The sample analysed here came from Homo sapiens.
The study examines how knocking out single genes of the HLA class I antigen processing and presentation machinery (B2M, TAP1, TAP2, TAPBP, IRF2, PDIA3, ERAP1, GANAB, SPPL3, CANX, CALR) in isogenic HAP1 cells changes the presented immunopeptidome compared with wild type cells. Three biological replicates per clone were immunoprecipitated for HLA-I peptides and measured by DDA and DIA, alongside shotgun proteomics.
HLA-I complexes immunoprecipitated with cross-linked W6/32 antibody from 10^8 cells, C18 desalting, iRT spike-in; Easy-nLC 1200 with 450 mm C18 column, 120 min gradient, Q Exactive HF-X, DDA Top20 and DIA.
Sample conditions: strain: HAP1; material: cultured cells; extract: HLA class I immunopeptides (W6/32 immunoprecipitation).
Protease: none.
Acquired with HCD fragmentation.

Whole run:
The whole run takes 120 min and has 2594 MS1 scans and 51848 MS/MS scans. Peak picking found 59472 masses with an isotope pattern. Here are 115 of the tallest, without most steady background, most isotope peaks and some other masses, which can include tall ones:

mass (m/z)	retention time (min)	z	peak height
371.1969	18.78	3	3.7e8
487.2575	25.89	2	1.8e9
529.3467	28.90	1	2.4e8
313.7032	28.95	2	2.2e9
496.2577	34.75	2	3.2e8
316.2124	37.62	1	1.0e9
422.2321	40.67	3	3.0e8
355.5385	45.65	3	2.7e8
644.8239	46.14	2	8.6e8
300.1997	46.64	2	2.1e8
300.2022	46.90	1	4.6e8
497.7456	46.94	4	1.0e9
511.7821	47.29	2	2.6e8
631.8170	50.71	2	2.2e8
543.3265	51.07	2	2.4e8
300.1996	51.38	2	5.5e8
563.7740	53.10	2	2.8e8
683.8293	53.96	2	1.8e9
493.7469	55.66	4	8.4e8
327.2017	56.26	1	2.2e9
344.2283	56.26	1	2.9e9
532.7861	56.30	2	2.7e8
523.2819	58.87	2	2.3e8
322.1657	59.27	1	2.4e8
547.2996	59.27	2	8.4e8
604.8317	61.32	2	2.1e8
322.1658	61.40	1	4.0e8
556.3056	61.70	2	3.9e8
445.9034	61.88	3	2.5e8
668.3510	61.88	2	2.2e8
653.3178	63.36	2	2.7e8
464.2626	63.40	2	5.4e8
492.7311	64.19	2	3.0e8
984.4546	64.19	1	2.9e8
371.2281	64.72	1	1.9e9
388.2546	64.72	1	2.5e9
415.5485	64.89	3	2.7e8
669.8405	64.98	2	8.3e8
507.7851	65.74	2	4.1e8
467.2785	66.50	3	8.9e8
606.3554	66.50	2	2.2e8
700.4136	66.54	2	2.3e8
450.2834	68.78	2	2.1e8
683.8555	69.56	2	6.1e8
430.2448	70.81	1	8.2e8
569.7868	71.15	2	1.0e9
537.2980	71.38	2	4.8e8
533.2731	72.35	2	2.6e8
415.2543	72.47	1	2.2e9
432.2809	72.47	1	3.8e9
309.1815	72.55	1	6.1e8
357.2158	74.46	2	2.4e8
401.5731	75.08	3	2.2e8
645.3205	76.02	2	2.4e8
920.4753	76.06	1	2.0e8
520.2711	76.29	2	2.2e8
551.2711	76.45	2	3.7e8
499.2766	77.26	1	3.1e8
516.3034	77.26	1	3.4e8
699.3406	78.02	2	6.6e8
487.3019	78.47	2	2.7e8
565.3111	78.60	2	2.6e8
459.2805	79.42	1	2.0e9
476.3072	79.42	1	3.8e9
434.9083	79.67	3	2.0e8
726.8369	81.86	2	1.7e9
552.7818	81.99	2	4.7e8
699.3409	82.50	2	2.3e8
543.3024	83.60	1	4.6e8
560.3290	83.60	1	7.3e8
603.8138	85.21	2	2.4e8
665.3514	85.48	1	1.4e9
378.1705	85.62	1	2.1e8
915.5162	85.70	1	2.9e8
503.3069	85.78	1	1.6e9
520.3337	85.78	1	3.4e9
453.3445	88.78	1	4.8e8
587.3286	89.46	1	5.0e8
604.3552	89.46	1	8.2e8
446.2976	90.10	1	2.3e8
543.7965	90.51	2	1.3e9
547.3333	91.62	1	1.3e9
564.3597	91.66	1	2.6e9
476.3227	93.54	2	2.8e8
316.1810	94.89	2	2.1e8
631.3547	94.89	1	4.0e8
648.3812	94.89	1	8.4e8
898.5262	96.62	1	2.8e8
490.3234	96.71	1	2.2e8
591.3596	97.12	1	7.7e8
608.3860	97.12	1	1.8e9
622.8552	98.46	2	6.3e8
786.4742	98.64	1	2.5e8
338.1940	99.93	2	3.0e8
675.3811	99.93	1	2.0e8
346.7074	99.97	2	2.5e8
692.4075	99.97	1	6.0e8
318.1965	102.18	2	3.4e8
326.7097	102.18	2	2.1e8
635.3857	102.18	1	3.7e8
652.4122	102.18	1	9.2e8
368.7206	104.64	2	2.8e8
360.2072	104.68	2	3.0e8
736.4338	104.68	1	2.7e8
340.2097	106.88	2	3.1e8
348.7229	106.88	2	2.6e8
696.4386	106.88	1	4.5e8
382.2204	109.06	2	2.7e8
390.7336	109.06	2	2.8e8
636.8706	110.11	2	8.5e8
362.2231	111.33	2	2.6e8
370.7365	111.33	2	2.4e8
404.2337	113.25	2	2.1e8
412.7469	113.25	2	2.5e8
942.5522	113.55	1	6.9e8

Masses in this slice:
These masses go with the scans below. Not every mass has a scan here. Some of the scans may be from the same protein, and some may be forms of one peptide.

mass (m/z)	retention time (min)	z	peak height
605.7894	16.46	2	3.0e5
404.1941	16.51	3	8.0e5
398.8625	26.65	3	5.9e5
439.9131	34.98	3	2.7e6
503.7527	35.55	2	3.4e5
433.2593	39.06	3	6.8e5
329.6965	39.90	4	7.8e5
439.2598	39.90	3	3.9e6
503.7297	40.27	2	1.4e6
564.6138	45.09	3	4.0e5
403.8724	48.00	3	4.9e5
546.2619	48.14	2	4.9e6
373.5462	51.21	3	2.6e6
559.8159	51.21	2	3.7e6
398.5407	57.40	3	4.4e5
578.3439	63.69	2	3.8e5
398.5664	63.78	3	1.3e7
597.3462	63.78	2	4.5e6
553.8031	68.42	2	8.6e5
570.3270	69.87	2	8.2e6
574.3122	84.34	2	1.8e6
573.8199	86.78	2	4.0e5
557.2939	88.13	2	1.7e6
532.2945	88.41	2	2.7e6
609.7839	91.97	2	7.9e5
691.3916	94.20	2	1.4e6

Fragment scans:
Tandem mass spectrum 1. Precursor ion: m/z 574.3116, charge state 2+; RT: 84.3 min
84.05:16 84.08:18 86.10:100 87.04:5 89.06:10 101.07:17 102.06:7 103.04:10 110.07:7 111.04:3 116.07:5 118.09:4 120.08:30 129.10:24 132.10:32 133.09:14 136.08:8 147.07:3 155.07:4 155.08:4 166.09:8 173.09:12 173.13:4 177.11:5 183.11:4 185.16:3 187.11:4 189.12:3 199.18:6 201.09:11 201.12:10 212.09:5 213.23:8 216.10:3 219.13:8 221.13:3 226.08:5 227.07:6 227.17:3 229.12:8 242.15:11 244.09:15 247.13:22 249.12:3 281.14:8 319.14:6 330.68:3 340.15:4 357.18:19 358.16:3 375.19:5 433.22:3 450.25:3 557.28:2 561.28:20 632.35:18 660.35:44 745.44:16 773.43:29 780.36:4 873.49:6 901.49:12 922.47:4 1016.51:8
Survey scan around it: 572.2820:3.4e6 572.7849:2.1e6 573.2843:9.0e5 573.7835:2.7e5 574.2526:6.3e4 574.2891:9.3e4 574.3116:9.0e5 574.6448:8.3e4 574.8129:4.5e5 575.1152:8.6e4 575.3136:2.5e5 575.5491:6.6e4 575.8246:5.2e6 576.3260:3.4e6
Top candidate: REFQVIQDL
Estimated confidence: 99%
Identified fragments:
86.10	imm(L/I)
660.35	b5
132.10	y1
120.08	imm(F)
773.43	b6
247.13	y2
561.28	b4
357.18	y3-H2O
632.35	a5
101.07	imm(Q)
745.44	a6
84.05	imm(E-H2O)
244.09	internal QD
901.49	b7
242.15	internal IQ
229.12	y2-H2O
1016.51	b8
281.14	b4++
102.06	imm(E)
873.49	a7
375.19	y3
330.68	b5++
216.10	internal QD-CO
358.16	y3-NH3
433.22	b3

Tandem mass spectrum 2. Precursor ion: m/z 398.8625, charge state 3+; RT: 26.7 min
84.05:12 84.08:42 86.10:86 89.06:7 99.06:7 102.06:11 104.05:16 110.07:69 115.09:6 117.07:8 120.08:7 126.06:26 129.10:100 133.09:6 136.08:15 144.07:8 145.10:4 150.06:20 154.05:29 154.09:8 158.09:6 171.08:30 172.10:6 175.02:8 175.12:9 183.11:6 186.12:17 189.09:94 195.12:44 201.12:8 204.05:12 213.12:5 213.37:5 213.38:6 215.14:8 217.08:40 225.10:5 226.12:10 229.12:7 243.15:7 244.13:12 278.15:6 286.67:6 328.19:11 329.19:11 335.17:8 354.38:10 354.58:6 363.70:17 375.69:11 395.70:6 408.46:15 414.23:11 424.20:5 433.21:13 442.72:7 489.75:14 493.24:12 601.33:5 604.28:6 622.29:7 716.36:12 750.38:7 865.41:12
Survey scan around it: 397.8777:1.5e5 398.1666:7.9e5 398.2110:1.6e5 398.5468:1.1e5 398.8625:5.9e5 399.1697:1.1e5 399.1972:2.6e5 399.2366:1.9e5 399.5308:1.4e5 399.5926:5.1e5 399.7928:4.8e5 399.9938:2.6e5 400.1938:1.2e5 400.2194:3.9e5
Top candidate: SEIDKEGTGKM
Estimated confidence: 99%
Identified fragments:
189.09	a2
86.10	imm(L/I)
84.08	imm(K-NH3)
217.08	b2
150.06	y1
104.05	imm(M)
489.75	y9++
433.21	y8++
493.24	y5
84.05	imm(E-H2O)
865.41	y8
375.69	y7++
102.06	imm(E)
335.17	y3
622.29	y6
750.38	y7
278.15	y2
604.28	y6-H2O
424.20	y8-H2O++

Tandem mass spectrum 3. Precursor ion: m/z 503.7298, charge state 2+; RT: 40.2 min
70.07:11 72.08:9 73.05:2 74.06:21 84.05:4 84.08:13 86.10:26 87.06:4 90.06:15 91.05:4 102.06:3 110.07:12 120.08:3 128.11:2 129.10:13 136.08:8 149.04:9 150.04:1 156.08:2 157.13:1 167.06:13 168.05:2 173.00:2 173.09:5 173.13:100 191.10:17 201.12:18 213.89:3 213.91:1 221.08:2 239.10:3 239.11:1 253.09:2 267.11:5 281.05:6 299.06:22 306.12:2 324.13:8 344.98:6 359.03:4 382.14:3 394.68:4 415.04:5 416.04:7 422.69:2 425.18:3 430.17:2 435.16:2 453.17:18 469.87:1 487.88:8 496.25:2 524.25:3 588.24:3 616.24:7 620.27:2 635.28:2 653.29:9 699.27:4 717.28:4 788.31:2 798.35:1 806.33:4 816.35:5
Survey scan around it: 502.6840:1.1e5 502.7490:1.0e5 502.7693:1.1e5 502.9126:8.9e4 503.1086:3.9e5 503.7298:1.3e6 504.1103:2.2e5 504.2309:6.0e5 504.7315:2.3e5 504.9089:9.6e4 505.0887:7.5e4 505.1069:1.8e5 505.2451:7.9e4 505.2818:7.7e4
Top candidate: SLADHEYTA
Estimated confidence: 99%
Identified fragments:
173.13	a2
86.10	imm(L/I)
74.06	imm(T)
201.12	b2
453.17	internal ADHE
191.10	y2
90.06	y1
110.07	imm(H)
653.29	b6
324.13	internal ADH
136.08	imm(Y)
267.11	internal HE
816.35	b7
173.09	y2-H2O
806.33	y7
717.28	y6-H2O
84.05	imm(E-H2O)
102.06	imm(E)
382.14	internal DHE
524.25	b5
430.17	internal HEY
620.27	y5
635.28	b6-H2O
496.25	a5
253.09	internal DH
798.35	b7-H2O
239.11	internal HE-CO

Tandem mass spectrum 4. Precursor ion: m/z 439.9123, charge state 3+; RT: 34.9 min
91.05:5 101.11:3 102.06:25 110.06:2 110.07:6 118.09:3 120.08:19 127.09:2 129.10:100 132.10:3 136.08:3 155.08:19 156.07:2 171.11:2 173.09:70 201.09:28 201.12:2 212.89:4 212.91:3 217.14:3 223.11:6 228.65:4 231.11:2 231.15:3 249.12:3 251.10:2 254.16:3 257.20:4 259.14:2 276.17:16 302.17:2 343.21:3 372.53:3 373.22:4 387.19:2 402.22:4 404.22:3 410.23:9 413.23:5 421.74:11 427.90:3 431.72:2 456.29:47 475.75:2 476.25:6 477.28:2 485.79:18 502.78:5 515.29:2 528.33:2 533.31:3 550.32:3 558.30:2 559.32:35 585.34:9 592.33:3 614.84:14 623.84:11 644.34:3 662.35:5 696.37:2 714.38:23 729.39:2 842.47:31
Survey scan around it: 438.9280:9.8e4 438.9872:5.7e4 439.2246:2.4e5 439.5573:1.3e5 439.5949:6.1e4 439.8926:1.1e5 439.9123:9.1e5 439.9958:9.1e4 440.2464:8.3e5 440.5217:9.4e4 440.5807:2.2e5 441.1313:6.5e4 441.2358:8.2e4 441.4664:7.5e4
Top candidate: AEFKKEEPRAL
Estimated confidence: 99%
Identified fragments:
173.09	a2
456.29	y4
559.32	y9++
842.47	y7
201.09	b2
102.06	imm(E)
714.38	y6
120.08	imm(F)
485.79	y8++
276.17	internal FK
614.84	y10-H2O++
421.74	y7++
623.84	y10++
585.34	y5
476.25	b4
413.23	y7-NH3++
257.20	internal KK
228.65	y4++
373.22	y9+++
254.16	internal PR
533.31	internal EFKK
101.11	imm(K)
550.32	y9-H2O++
132.10	y1
696.37	y6-H2O
558.30	b9++
477.28	y8-NH3++
431.72	b7++

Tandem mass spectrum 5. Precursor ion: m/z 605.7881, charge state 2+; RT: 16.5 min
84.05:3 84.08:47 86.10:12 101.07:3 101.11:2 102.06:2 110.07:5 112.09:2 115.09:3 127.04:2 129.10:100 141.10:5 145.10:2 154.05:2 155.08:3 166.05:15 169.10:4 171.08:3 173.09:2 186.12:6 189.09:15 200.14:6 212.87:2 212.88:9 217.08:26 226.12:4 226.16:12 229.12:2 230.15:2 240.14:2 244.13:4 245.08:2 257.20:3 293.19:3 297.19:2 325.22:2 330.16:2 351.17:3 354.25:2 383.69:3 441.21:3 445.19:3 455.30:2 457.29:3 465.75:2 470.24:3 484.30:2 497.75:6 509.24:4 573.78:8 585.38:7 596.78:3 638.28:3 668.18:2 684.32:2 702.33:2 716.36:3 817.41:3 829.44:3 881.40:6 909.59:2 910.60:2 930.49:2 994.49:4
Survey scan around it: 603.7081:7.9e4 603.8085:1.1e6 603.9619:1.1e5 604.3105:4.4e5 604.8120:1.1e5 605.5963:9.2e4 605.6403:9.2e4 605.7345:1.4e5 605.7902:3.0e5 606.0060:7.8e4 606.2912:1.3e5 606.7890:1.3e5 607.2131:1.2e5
Relative to scan 2, the neutral mass is about 16.00 Da heavier. Recurring here: scan 2's b2. Shifted by that mass, divided by the ion's charge: scan 2's y1 to 166.05, y3 to 351.17, y5 to 509.24, y6 to 638.28, y7++ to 383.69.
Top candidate: SEIDKEGTGKM[Oxidation]
Estimated confidence: 99%
Identified fragments:
84.08	imm(K-NH3)
217.08	b2
166.05	y1
189.09	a2
86.10	imm(L/I)
573.78	prec-CH4SO++
497.75	y9++
881.40	y8
994.49	y9
509.24	y5
596.78	prec-H2O++
383.69	y7++
817.41	y8-CH4SO
638.28	y6
445.19	b4
351.17	y3
441.21	y8++
84.05	imm(E-H2O)
102.06	imm(E)
702.33	b6
230.15	y2-CH4SO
101.11	imm(K)
330.16	b3
465.75	y9-CH4SO++
684.32	b6-H2O
930.49	y9-CH4SO

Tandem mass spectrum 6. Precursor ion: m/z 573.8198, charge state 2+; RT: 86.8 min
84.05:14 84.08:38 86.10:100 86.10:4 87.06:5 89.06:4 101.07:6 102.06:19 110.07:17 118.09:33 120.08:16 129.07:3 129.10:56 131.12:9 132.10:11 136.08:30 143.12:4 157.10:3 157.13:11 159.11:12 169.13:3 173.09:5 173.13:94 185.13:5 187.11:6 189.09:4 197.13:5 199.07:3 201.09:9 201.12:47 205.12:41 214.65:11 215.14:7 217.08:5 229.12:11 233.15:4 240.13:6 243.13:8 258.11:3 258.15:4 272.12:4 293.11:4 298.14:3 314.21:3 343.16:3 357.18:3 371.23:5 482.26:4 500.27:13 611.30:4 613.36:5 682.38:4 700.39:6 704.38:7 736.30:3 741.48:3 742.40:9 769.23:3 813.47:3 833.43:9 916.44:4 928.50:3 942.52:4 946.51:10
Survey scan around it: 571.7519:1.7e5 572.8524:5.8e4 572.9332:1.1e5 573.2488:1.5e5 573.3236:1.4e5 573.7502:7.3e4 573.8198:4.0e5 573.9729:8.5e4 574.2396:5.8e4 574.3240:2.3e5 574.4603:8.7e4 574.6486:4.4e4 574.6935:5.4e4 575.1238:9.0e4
Top candidate: SLLEKELESV
Estimated confidence: 98%
Identified fragments:
86.10	imm(L/I)
173.13	a2
201.12	b2
205.12	y2
84.08	imm(K-NH3)
118.09	y1
102.06	imm(E)
84.05	imm(E-H2O)
500.27	internal LEKE
946.51	y8
833.43	y7
243.13	internal LE
704.38	y6
215.14	internal LE-CO
700.39	b6
240.13	internal EK-H2O
187.11	y2-H2O
217.08	internal ES
371.23	internal LEK
942.52	b8
189.09	internal ES-CO
258.15	internal EK
682.38	b6-H2O
928.50	y8-H2O
813.47	b7
199.07	internal ES-H2O
314.21	b3

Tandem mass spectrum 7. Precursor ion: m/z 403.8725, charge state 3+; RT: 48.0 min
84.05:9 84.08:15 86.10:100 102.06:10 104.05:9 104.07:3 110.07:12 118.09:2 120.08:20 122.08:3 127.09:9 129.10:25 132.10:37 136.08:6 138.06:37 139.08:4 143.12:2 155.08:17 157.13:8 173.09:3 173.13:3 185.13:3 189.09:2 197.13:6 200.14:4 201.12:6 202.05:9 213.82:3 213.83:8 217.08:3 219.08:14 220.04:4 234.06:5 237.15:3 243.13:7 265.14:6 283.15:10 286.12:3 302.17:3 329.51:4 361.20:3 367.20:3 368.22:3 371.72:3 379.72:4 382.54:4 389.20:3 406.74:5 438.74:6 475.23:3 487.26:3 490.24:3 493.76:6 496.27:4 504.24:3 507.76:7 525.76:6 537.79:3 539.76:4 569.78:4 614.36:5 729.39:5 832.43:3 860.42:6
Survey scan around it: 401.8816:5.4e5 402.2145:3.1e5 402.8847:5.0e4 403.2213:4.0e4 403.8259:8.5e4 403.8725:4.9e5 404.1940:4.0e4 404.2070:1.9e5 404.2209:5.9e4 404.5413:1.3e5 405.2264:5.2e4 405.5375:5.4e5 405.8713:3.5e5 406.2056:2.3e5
Top candidate: AM[Oxidation]MDKRISEL
Estimated confidence: 90%
Identified fragments:
86.10	imm(L/I)
132.10	y1
155.08	b2-CH4SO
84.08	imm(K-NH3)
219.08	b2
102.06	imm(E)
84.05	imm(E-H2O)
104.05	imm(M)
243.13	y2-H2O
382.54	prec-CH4SO+++
496.27	y8++
539.76	b9++
569.78	y9++
537.79	y9-CH4SO++
475.23	b8++
487.26	y8-H2O++
286.12	b3-CH4SO

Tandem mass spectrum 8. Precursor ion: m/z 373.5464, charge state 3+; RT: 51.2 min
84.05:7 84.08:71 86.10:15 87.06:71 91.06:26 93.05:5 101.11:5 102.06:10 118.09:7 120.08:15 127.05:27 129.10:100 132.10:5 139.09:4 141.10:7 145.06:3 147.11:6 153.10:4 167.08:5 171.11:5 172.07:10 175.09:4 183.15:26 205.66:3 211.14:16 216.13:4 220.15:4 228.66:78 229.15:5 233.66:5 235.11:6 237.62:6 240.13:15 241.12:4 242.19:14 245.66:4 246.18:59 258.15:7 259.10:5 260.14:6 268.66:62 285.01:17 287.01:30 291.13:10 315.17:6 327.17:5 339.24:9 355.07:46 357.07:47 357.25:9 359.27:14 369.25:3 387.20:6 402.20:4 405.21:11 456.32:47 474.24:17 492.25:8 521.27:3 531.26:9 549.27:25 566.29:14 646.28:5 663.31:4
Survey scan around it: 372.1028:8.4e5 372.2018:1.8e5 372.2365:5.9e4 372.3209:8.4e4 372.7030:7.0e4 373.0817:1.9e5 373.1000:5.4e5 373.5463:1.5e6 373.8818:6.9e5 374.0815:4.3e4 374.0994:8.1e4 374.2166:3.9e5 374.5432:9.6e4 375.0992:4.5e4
Top candidate: KEFSGNPIKV
Estimated confidence: 99%
Identified fragments:
228.66	y4++
84.08	imm(K-NH3)
87.06	imm(N)
246.18	y2
456.32	y4
549.27	b5
474.24	b4-H2O
120.08	imm(F)
240.13	b2-H2O
86.10	imm(L/I)
359.27	y3
405.21	b3
102.06	imm(E)
531.26	b5-H2O
339.24	internal PIK
492.25	b4
118.09	y1
84.05	imm(E-H2O)
258.15	b2
237.62	b4-H2O++
387.20	b3-H2O
101.11	a1
646.28	b6-NH3
259.10	internal SGN
229.15	y2-NH3
220.15	y4-NH3++
241.12	b2-NH3
663.31	b6
521.27	a5

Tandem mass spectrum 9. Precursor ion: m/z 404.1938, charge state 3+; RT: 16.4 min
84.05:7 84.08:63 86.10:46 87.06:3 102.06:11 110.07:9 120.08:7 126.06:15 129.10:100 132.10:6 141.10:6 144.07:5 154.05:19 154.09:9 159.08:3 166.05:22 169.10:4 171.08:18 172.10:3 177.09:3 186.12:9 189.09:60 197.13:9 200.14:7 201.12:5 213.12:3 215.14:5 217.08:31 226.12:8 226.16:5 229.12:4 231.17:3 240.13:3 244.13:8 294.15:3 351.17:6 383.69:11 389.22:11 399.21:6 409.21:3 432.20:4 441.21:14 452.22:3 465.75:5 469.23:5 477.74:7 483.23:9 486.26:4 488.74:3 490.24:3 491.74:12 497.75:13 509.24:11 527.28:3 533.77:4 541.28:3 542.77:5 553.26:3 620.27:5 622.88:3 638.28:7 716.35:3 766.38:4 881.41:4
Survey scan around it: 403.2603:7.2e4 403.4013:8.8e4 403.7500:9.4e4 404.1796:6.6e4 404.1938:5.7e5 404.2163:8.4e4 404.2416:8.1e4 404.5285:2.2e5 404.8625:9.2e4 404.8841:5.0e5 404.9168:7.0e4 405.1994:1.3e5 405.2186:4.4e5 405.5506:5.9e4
The same neutral mass as scan 5, at another charge and at about the same time. Shared peaks include that scan's y1, y3, y5, y6, y7++, y8, y8++ and y9++.
Top candidate: SEIDKEGTGKM[Oxidation]
Estimated confidence: 99%
Identified fragments:
84.08	imm(K-NH3)
189.09	a2
86.10	imm(L/I)
217.08	b2
166.05	y1
441.21	y8++
497.75	y9++
509.24	y5
102.06	imm(E)
383.69	y7++
638.28	y6
84.05	imm(E-H2O)
351.17	y3
465.75	y9-CH4SO++
620.27	y6-H2O
881.41	y8
432.20	y8-H2O++
766.38	y7
294.15	y2
553.26	y10-H2O++
452.22	y4
409.21	y8-CH4SO++
488.74	y9-H2O++

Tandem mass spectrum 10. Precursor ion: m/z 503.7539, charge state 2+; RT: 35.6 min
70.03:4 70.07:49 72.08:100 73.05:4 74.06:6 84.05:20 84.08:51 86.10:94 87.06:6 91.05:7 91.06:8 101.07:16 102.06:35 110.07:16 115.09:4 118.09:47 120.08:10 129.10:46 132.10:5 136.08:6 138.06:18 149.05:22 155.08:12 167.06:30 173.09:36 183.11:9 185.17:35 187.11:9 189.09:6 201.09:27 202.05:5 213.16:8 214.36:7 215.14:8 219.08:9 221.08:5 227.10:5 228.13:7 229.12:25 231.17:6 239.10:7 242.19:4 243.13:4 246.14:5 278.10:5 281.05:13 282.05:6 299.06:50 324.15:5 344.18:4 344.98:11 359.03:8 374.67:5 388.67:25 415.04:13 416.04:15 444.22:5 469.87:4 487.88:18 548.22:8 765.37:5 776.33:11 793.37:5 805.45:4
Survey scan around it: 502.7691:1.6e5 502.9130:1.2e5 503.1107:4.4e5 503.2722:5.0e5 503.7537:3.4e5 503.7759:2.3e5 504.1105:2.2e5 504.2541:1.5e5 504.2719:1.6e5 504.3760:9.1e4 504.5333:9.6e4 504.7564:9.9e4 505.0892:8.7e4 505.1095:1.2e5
Top candidate: unidentified

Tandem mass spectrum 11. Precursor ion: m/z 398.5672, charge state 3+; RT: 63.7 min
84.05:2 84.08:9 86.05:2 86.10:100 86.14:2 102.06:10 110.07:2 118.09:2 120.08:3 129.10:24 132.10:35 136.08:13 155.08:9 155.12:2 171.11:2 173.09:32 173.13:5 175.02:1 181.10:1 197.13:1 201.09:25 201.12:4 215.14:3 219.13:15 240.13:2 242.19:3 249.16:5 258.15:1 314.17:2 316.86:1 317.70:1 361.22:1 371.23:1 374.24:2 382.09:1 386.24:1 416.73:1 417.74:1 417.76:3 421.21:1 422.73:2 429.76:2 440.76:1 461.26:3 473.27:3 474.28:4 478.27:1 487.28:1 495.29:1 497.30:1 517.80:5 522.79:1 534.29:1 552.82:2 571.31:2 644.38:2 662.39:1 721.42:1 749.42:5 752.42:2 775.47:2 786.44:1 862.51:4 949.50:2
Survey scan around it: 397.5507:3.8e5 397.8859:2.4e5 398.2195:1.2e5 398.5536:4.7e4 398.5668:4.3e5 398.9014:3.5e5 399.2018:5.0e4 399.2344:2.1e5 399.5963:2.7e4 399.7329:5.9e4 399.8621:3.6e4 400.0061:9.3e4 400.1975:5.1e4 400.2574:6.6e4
Top candidate: AELKEKYISL
Estimated confidence: 99%
Identified fragments:
86.10	imm(L/I)
132.10	y1
173.09	a2
201.09	b2
219.13	y2
136.08	imm(Y)
102.06	imm(E)
84.08	imm(K-NH3)
201.12	y2-H2O
862.51	y7-H2O
242.19	internal LK
84.05	imm(E-H2O)
240.13	internal KE-H2O
752.42	y6
571.31	b5
552.82	y9-H2O++
314.17	b3
440.76	y7++
386.24	internal KEK
371.23	internal ELK
258.15	internal KE
522.79	b9-H2O++
534.29	internal EKYI
497.30	y8++
495.29	y4
421.21	internal EKY

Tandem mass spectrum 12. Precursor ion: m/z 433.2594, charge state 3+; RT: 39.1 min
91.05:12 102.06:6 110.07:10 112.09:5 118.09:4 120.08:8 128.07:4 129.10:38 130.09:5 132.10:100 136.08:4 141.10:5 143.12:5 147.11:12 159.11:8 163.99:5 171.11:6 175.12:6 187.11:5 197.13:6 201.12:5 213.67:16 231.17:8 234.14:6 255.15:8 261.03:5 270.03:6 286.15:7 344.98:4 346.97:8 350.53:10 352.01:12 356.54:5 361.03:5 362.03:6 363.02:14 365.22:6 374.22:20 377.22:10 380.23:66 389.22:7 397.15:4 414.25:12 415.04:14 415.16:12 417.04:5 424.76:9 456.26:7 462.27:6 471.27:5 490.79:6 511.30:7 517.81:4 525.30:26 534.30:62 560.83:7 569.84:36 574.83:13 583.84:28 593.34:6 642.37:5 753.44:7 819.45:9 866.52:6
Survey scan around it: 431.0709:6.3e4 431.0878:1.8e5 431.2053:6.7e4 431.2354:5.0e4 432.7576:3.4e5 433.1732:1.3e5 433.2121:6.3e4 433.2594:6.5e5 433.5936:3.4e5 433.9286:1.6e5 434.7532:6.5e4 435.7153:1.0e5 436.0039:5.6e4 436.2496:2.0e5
Top candidate: REKGPGKLGGSVL
Estimated confidence: 99%
Identified fragments:
132.10	y1
534.30	b11++
583.84	b12++
525.30	b11-H2O++
574.83	b12-H2O++
414.25	b3
377.22	b7++
424.76	b8-H2O++
231.17	y2
753.44	b7
286.15	b2
490.79	b10++
102.06	imm(E)
866.52	b8
462.27	b9++
471.27	b4
112.09	imm(R-NH3)

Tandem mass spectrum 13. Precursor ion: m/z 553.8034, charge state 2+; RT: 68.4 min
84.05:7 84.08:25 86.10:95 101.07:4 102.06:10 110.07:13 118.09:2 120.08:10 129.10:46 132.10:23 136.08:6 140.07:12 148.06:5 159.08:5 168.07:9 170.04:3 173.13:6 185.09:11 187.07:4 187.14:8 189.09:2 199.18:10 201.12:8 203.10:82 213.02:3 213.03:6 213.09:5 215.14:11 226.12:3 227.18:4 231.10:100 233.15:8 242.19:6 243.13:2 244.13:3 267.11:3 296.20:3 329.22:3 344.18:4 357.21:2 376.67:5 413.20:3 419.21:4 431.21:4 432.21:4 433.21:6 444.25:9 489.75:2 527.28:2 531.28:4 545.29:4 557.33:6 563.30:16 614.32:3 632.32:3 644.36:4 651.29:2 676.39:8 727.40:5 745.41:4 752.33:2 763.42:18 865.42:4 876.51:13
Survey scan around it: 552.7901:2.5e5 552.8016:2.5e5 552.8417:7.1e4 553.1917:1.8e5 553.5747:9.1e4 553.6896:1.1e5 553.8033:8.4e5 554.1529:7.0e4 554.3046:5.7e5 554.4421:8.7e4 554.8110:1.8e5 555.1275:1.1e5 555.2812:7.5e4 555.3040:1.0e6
Top candidate: TEISLKDSTL
Estimated confidence: 99%
Identified fragments:
231.10	b2
86.10	imm(L/I)
203.10	a2
84.08	imm(K-NH3)
132.10	y1
763.42	y7
563.30	y5
876.51	y8
215.14	y2-H2O
102.06	imm(E)
444.25	internal SLKD
676.39	y6
233.15	y2
201.12	internal IS
84.05	imm(E-H2O)
242.19	internal LK
173.13	internal IS-CO
213.09	b2-H2O
432.21	internal KDST
344.18	b3
545.29	prec-NH3++
745.41	y7-H2O
431.21	b4
244.13	internal KD
329.22	internal SLK
413.20	b4-H2O
357.21	internal LKD
243.13	internal EI
189.09	internal ST

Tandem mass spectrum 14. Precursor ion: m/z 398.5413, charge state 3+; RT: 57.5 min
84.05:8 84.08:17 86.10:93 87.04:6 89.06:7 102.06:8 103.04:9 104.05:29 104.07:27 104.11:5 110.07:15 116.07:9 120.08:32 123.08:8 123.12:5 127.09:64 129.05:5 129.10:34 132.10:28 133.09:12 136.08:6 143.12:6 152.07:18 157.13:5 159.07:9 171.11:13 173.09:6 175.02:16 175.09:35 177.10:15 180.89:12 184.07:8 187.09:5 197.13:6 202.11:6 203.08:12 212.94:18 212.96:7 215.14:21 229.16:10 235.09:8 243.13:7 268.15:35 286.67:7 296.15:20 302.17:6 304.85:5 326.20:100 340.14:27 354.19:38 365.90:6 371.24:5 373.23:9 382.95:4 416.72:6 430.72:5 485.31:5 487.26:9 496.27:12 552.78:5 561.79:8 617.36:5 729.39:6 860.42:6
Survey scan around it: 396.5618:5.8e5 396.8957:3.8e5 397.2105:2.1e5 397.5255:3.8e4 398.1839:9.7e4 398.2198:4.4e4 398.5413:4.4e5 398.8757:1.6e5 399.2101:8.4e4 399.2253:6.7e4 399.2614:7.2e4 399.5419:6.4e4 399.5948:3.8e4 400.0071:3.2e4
Against scan 7, this peptide measures about 15.99 Da lighter. The peaks in common include that scan's y1 and y8++. Shifted by that mass, divided by the ion's charge: that scan's b2 to 203.08, y9++ to 561.79.
Top candidate: AMMDKRISEL
Estimated confidence: 99%
Identified fragments:
86.10	imm(L/I)
175.09	a2
104.05	imm(M)
132.10	y1
84.08	imm(K-NH3)
203.08	b2
496.27	y8++
373.23	y6++
487.26	y8-H2O++
84.05	imm(E-H2O)
102.06	imm(E)
561.79	y9++
243.13	y2-H2O
617.36	y5
552.78	y9-H2O++

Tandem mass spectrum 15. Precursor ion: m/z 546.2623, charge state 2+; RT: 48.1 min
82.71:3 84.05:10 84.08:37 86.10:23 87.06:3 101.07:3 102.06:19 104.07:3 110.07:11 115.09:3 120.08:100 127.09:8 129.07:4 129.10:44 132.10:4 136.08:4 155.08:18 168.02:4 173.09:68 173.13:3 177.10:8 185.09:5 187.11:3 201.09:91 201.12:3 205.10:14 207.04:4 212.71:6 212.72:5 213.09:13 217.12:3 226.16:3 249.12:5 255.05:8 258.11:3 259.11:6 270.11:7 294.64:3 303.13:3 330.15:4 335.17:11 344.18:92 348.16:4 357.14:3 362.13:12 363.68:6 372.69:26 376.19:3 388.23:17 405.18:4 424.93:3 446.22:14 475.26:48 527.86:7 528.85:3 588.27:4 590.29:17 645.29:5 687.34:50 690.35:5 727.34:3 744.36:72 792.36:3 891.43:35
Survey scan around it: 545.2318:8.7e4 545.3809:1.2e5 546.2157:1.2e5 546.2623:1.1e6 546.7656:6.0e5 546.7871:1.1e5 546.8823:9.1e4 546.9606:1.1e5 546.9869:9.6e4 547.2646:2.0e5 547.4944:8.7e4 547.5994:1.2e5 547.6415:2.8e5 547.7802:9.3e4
Top candidate: AEFGPDSGGRV
Estimated confidence: 99%
Identified fragments:
120.08	imm(F)
344.18	y7++
201.09	b2
744.36	y8
173.09	a2
687.34	y7
475.26	y5
891.43	y9
372.69	y8++
102.06	imm(E)
155.08	internal GP
388.23	y4
590.29	y6
446.22	y9++
205.10	internal FG
213.09	internal PD
335.17	y7-H2O++
84.05	imm(E-H2O)
127.09	internal GP-CO
177.10	internal FG-CO
270.11	internal GPD
363.68	y8-H2O++
185.09	internal PD-CO
348.16	b3
330.15	b3-H2O
405.18	b4
357.14	internal GPDS
727.34	y8-NH3

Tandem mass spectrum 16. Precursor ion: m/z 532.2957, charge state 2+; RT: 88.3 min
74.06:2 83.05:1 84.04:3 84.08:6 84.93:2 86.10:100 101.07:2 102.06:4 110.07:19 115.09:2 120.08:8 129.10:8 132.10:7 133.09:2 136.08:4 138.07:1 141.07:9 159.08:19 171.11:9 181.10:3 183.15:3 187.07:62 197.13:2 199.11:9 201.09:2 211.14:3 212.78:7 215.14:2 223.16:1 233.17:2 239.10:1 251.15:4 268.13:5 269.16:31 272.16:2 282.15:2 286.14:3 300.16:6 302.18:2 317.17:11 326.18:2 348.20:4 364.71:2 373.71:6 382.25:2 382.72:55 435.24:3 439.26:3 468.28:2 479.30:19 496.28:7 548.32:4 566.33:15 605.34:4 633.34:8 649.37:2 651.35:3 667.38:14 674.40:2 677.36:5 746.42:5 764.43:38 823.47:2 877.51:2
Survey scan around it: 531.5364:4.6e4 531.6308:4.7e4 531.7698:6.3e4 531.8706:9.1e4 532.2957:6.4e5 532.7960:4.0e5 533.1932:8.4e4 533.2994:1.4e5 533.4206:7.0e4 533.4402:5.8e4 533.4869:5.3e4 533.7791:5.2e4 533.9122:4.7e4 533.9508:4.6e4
Top candidate: GELPTSPLHL
Estimated confidence: 99%
Identified fragments:
86.10	imm(L/I)
187.07	b2
382.72	y7++
764.43	y7
269.16	y2
479.30	y4
110.07	imm(H)
159.08	a2
566.33	y5
667.38	y6
171.11	internal PT-CO
199.11	internal PT
633.34	internal PTSPLH
496.28	internal PTSPL
132.10	y1
300.16	b3
373.71	y7-H2O++
746.42	y7-H2O
268.13	internal PTS-H2O
102.06	imm(E)
251.15	y2-H2O
348.20	internal PLH
548.32	y5-H2O
84.04	imm(E-H2O)
211.14	internal LP
181.10	internal PT-H2O
439.26	y8++
435.24	internal SPLH
286.14	internal PTS
183.15	internal LP-CO
272.16	a3
649.37	y6-H2O
382.25	y3
282.15	b3-H2O
74.06	imm(T)
877.51	y8

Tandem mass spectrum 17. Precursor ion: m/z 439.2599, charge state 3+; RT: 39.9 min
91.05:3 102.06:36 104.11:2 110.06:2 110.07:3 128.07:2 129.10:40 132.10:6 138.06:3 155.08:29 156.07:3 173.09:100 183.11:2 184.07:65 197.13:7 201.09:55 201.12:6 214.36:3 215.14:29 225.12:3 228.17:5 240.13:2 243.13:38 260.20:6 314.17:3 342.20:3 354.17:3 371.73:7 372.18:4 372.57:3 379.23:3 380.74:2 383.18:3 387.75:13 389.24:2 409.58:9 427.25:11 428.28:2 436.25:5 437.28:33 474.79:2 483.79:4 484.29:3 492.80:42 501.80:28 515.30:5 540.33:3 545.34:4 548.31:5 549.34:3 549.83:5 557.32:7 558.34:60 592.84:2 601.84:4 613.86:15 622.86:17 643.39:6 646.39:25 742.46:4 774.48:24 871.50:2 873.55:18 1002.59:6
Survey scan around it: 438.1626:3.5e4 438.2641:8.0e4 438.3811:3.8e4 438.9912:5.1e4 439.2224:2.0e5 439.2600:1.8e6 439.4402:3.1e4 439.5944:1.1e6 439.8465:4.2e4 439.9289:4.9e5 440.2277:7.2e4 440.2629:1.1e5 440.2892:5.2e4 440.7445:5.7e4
Top candidate: AELEVKTREKL
Estimated confidence: 99%
Identified fragments:
173.09	a2
558.34	y9++
201.09	b2
492.80	y8-H2O++
243.13	internal EL
102.06	imm(E)
437.28	y7++
215.14	internal EL-CO
501.80	y8++
646.39	y5
774.48	y6
873.55	y7
622.86	y10++
613.86	y10-H2O++
387.75	y6++
132.10	y1
1002.59	y8
260.20	y2
228.17	internal VK
515.30	internal KTRE
549.83	y9-NH3++
372.18	internal ELE
545.34	y4
225.12	internal EL-H2O
549.34	y9-H2O++
314.17	b3
372.57	y9+++
379.23	y6-NH3++
354.17	internal ELE-H2O
342.20	internal LEV
428.28	y7-H2O++
389.24	y3
592.84	b10++

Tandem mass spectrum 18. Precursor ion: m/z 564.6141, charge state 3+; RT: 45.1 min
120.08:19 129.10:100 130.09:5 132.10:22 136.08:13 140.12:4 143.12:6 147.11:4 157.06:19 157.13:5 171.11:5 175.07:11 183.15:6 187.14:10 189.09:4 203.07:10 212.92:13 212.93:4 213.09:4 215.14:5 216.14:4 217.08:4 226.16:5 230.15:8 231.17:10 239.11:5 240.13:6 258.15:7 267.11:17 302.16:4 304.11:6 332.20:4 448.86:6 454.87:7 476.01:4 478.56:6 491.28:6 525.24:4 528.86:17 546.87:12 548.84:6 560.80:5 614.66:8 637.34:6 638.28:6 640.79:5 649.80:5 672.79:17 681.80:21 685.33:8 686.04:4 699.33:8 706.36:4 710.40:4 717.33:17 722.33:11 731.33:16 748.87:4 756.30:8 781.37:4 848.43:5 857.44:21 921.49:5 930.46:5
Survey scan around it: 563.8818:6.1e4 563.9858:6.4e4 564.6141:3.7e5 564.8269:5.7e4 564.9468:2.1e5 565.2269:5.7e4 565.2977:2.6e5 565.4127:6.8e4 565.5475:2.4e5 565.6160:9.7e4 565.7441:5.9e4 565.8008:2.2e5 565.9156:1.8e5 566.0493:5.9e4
Top candidate: HEVQM[Oxidation]DHRPESVVL
Estimated confidence: 99%
Identified fragments:
132.10	y1
681.80	b11++
672.79	b11-H2O++
267.11	b2
731.33	b12++
722.33	b12-H2O++
231.17	y2
756.30	b6
638.28	b10++
239.11	a2
525.24	b8++

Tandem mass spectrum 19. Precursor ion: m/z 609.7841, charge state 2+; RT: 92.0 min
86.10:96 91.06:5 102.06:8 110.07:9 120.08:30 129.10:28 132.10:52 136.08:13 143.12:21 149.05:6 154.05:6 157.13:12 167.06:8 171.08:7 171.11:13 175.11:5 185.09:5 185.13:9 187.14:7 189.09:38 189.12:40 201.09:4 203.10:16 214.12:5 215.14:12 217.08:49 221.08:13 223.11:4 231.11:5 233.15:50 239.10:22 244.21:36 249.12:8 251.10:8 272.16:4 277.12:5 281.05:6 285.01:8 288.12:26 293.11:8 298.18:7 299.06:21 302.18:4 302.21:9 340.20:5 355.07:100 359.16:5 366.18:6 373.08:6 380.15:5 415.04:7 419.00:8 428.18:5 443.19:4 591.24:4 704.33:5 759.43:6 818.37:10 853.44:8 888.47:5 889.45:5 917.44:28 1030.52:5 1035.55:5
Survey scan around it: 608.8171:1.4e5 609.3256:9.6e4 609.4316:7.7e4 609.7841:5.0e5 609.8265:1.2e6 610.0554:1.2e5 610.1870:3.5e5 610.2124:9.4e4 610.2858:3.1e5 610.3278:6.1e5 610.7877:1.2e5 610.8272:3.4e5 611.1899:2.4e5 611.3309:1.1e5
Top candidate: SEAASYEFTTL
Estimated confidence: 99%
Identified fragments:
86.10	imm(L/I)
132.10	y1
233.15	y2
217.08	b2
189.09	a2
120.08	imm(F)
288.12	b3
136.08	imm(Y)
215.14	y2-H2O
102.06	imm(E)
359.16	b4
380.15	internal SYE
428.18	b5-H2O
591.24	b6-H2O

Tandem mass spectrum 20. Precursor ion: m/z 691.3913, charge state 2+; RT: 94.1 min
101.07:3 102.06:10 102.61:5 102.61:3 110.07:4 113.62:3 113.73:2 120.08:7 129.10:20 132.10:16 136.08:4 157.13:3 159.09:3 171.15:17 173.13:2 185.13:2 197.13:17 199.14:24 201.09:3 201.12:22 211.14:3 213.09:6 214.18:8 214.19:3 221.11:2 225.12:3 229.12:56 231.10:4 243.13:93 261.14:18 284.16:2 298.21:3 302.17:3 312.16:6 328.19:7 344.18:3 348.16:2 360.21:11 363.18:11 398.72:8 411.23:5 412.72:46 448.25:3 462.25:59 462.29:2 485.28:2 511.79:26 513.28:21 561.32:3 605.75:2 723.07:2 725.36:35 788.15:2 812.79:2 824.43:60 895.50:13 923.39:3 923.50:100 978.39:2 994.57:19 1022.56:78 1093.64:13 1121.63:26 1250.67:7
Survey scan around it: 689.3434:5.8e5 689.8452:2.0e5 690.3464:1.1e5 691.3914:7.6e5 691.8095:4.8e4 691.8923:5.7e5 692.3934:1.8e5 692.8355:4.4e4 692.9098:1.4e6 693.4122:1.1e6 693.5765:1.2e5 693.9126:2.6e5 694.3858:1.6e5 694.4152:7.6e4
Top candidate: REVQPDVVVVEL
Estimated confidence: 98%
Identified fragments:
923.50	b8
243.13	y2-H2O
1022.56	b9
824.43	b7
462.25	b8++
229.12	internal EV
412.72	b7++
725.36	b6
511.79	b9++
1121.63	b10
199.14	internal VV
201.12	internal EV-CO
513.28	b4
994.57	a9
261.14	y2
171.15	internal VV-CO
132.10	y1
895.50	a8
1093.64	a10
363.18	b6++
360.21	y3
102.06	imm(E)
328.19	internal VVE
1250.67	b11
213.09	internal PD
312.16	internal PDV
411.23	internal PDVV
298.21	internal VVV
101.07	imm(Q)
561.32	b10++
485.28	a4

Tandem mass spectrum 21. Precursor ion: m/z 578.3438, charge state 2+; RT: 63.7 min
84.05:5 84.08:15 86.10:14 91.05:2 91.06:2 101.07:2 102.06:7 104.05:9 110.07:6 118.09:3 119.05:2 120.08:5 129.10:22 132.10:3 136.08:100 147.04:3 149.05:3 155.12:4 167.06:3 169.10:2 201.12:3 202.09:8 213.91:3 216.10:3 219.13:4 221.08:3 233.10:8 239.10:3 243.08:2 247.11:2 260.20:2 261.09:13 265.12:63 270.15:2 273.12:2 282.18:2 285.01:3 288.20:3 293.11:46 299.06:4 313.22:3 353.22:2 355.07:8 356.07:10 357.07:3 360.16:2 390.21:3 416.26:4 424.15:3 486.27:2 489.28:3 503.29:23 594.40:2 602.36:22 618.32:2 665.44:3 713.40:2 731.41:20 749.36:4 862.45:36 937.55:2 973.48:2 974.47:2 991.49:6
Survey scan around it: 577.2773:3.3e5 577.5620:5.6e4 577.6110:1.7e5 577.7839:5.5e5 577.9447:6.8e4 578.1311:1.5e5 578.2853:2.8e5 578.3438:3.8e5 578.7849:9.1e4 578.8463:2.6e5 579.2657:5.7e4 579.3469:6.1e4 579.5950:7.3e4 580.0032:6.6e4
Top candidate: KLAPALATGNTV
Estimated confidence: 90%
Identified fragments:
84.08	imm(K-NH3)
86.10	imm(L/I)
219.13	y2
118.09	y1
201.12	y2-H2O
313.22	b3
665.44	b7
937.55	b10
594.40	b6
Likely interfering peptide: YEMEVSQRL [z=2] - y1 132.10, y2 288.20, b2 293.11, y3 416.26, b3 424.15, y4 503.29, y5 602.36, y6 731.41, y7 862.45, y8 991.49

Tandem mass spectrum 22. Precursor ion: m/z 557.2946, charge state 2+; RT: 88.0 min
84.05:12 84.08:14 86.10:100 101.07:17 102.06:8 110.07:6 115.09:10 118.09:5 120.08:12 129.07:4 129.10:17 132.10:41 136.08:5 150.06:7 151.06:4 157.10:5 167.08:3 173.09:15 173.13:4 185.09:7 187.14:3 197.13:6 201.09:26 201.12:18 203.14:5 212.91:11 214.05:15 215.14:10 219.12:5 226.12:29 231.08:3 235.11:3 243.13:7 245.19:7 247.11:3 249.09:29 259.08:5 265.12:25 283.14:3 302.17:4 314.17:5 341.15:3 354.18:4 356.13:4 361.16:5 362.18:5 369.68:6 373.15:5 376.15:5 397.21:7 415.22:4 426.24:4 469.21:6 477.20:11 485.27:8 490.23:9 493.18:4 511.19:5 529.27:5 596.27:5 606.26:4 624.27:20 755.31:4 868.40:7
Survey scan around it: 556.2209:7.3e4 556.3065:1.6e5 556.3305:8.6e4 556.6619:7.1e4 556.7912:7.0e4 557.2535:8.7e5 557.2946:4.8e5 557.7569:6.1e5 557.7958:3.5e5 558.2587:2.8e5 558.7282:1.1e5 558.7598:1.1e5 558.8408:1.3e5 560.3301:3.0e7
Top candidate: AELTVDPQGAL
Estimated confidence: 99%
Identified fragments:
86.10	imm(L/I)
132.10	y1
201.09	b2
101.07	imm(Q)
173.09	a2
84.05	imm(E-H2O)
102.06	imm(E)
485.27	y5
397.21	b4-H2O
203.14	y2
314.17	b3
415.22	b4
354.18	internal PQGA
283.14	internal PQG
341.15	internal DPQ

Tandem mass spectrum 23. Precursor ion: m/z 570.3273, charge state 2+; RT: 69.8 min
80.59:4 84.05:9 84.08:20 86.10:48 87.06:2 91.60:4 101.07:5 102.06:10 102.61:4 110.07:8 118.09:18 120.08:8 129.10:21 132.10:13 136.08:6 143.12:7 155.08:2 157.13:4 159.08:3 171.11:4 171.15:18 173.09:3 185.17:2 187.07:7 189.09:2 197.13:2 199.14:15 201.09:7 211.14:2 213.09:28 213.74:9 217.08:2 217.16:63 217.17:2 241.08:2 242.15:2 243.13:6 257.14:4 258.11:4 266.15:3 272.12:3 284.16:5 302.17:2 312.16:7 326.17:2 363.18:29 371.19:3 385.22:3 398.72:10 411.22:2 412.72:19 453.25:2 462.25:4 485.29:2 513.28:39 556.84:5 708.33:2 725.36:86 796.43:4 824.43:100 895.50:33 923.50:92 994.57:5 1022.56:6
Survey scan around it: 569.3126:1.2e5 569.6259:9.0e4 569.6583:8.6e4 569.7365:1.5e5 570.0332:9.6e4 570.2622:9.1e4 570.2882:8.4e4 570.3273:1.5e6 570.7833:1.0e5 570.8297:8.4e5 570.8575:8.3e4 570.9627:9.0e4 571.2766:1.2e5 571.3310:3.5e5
Against scan 20, the neutral mass is about 242.13 Da lighter. The peaks in common include scan 20's b4, b6, b6++, b7, b7++, b8, b8++ and b9. Moved by the same mass: that scan's y3 to 118.09 (y1 here).
Top candidate: REVQPDVVVV
Estimated confidence: 99%
Identified fragments:
824.43	b7
923.50	b8
725.36	b6
217.16	y2
513.28	b4
895.50	a8
363.18	b6++
213.09	internal PD
412.72	b7++
118.09	y1
199.14	y2-H2O
102.06	imm(E)
84.05	imm(E-H2O)
312.16	internal PDV
1022.56	b9
994.57	a9
101.07	imm(Q)
796.43	a7
462.25	b8++
385.22	b3
411.22	internal PDVV
453.25	b8-H2O++
485.29	a4
708.33	b6-NH3

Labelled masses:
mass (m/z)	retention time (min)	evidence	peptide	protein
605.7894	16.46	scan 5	SEIDKEGTGKM[Oxidation]	CETN2
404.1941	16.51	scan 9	SEIDKEGTGKM[Oxidation]	CETN2
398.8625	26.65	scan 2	SEIDKEGTGKM	CETN2
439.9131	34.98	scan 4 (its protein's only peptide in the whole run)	AEFKKEEPRAL	ZMYM1 (rests on one peptide)
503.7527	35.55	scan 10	unknown	-
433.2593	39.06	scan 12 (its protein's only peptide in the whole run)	REKGPGKLGGSVL	TTLL5 (rests on one peptide)
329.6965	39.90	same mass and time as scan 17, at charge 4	AELEVKTREKL	YEATS4
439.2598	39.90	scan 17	AELEVKTREKL	YEATS4
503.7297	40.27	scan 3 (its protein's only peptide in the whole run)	SLADHEYTA	PHF8 (or a close relative) (rests on one peptide)
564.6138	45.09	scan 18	HEVQM[Oxidation]DHRPESVVL	DONSON
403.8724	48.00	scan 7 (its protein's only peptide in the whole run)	AM[Oxidation]MDKRISEL	PPP1R13B (rests on one peptide)
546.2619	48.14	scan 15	AEFGPDSGGRV	YEATS4
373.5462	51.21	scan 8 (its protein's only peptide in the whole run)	KEFSGNPIKV	FUS (rests on one peptide)
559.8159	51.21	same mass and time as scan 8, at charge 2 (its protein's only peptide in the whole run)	KEFSGNPIKV	FUS (rests on one peptide)
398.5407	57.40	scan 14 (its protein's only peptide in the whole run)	AMMDKRISEL	PPP1R13B (rests on one peptide)
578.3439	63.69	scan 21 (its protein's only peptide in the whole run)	KLAPALATGNTV	ALDH1B1 (rests on one peptide)
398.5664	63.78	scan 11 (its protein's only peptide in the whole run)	AELKEKYISL	GCC1 (rests on one peptide)
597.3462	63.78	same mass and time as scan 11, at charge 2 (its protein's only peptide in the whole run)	AELKEKYISL	GCC1 (rests on one peptide)
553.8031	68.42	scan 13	TEISLKDSTL	PSIP1
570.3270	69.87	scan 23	REVQPDVVVV	TRABD
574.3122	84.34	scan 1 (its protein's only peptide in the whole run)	REFQVIQDL	PIGN (rests on one peptide)
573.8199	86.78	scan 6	SLLEKELESV	DRG2
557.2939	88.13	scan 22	AELTVDPQGAL	IPO9
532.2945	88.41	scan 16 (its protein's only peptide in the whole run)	GELPTSPLHL	L3MBTL2 (rests on one peptide)
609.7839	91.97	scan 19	SEAASYEFTTL	DRG2
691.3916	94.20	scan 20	REVQPDVVVVEL	TRABD

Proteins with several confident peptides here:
- Scans 6 and 19: 2 peptides of Developmentally-regulated GTP-binding protein 2 (DRG2, P55039). These scans cover residues 87-97 and 157-166 of its 364 residues.
- Scans 15 and 17: 2 peptides of YEATS domain-containing protein 4 (YEATS4, O95619). These scans cover residues 6-16 and 173-183 of its 227 residues.
- Scans 20 and 23: 2 peptides of TraB domain-containing protein (TRABD, Q9H4I3). These scans cover residues 96-107 of its 376 residues.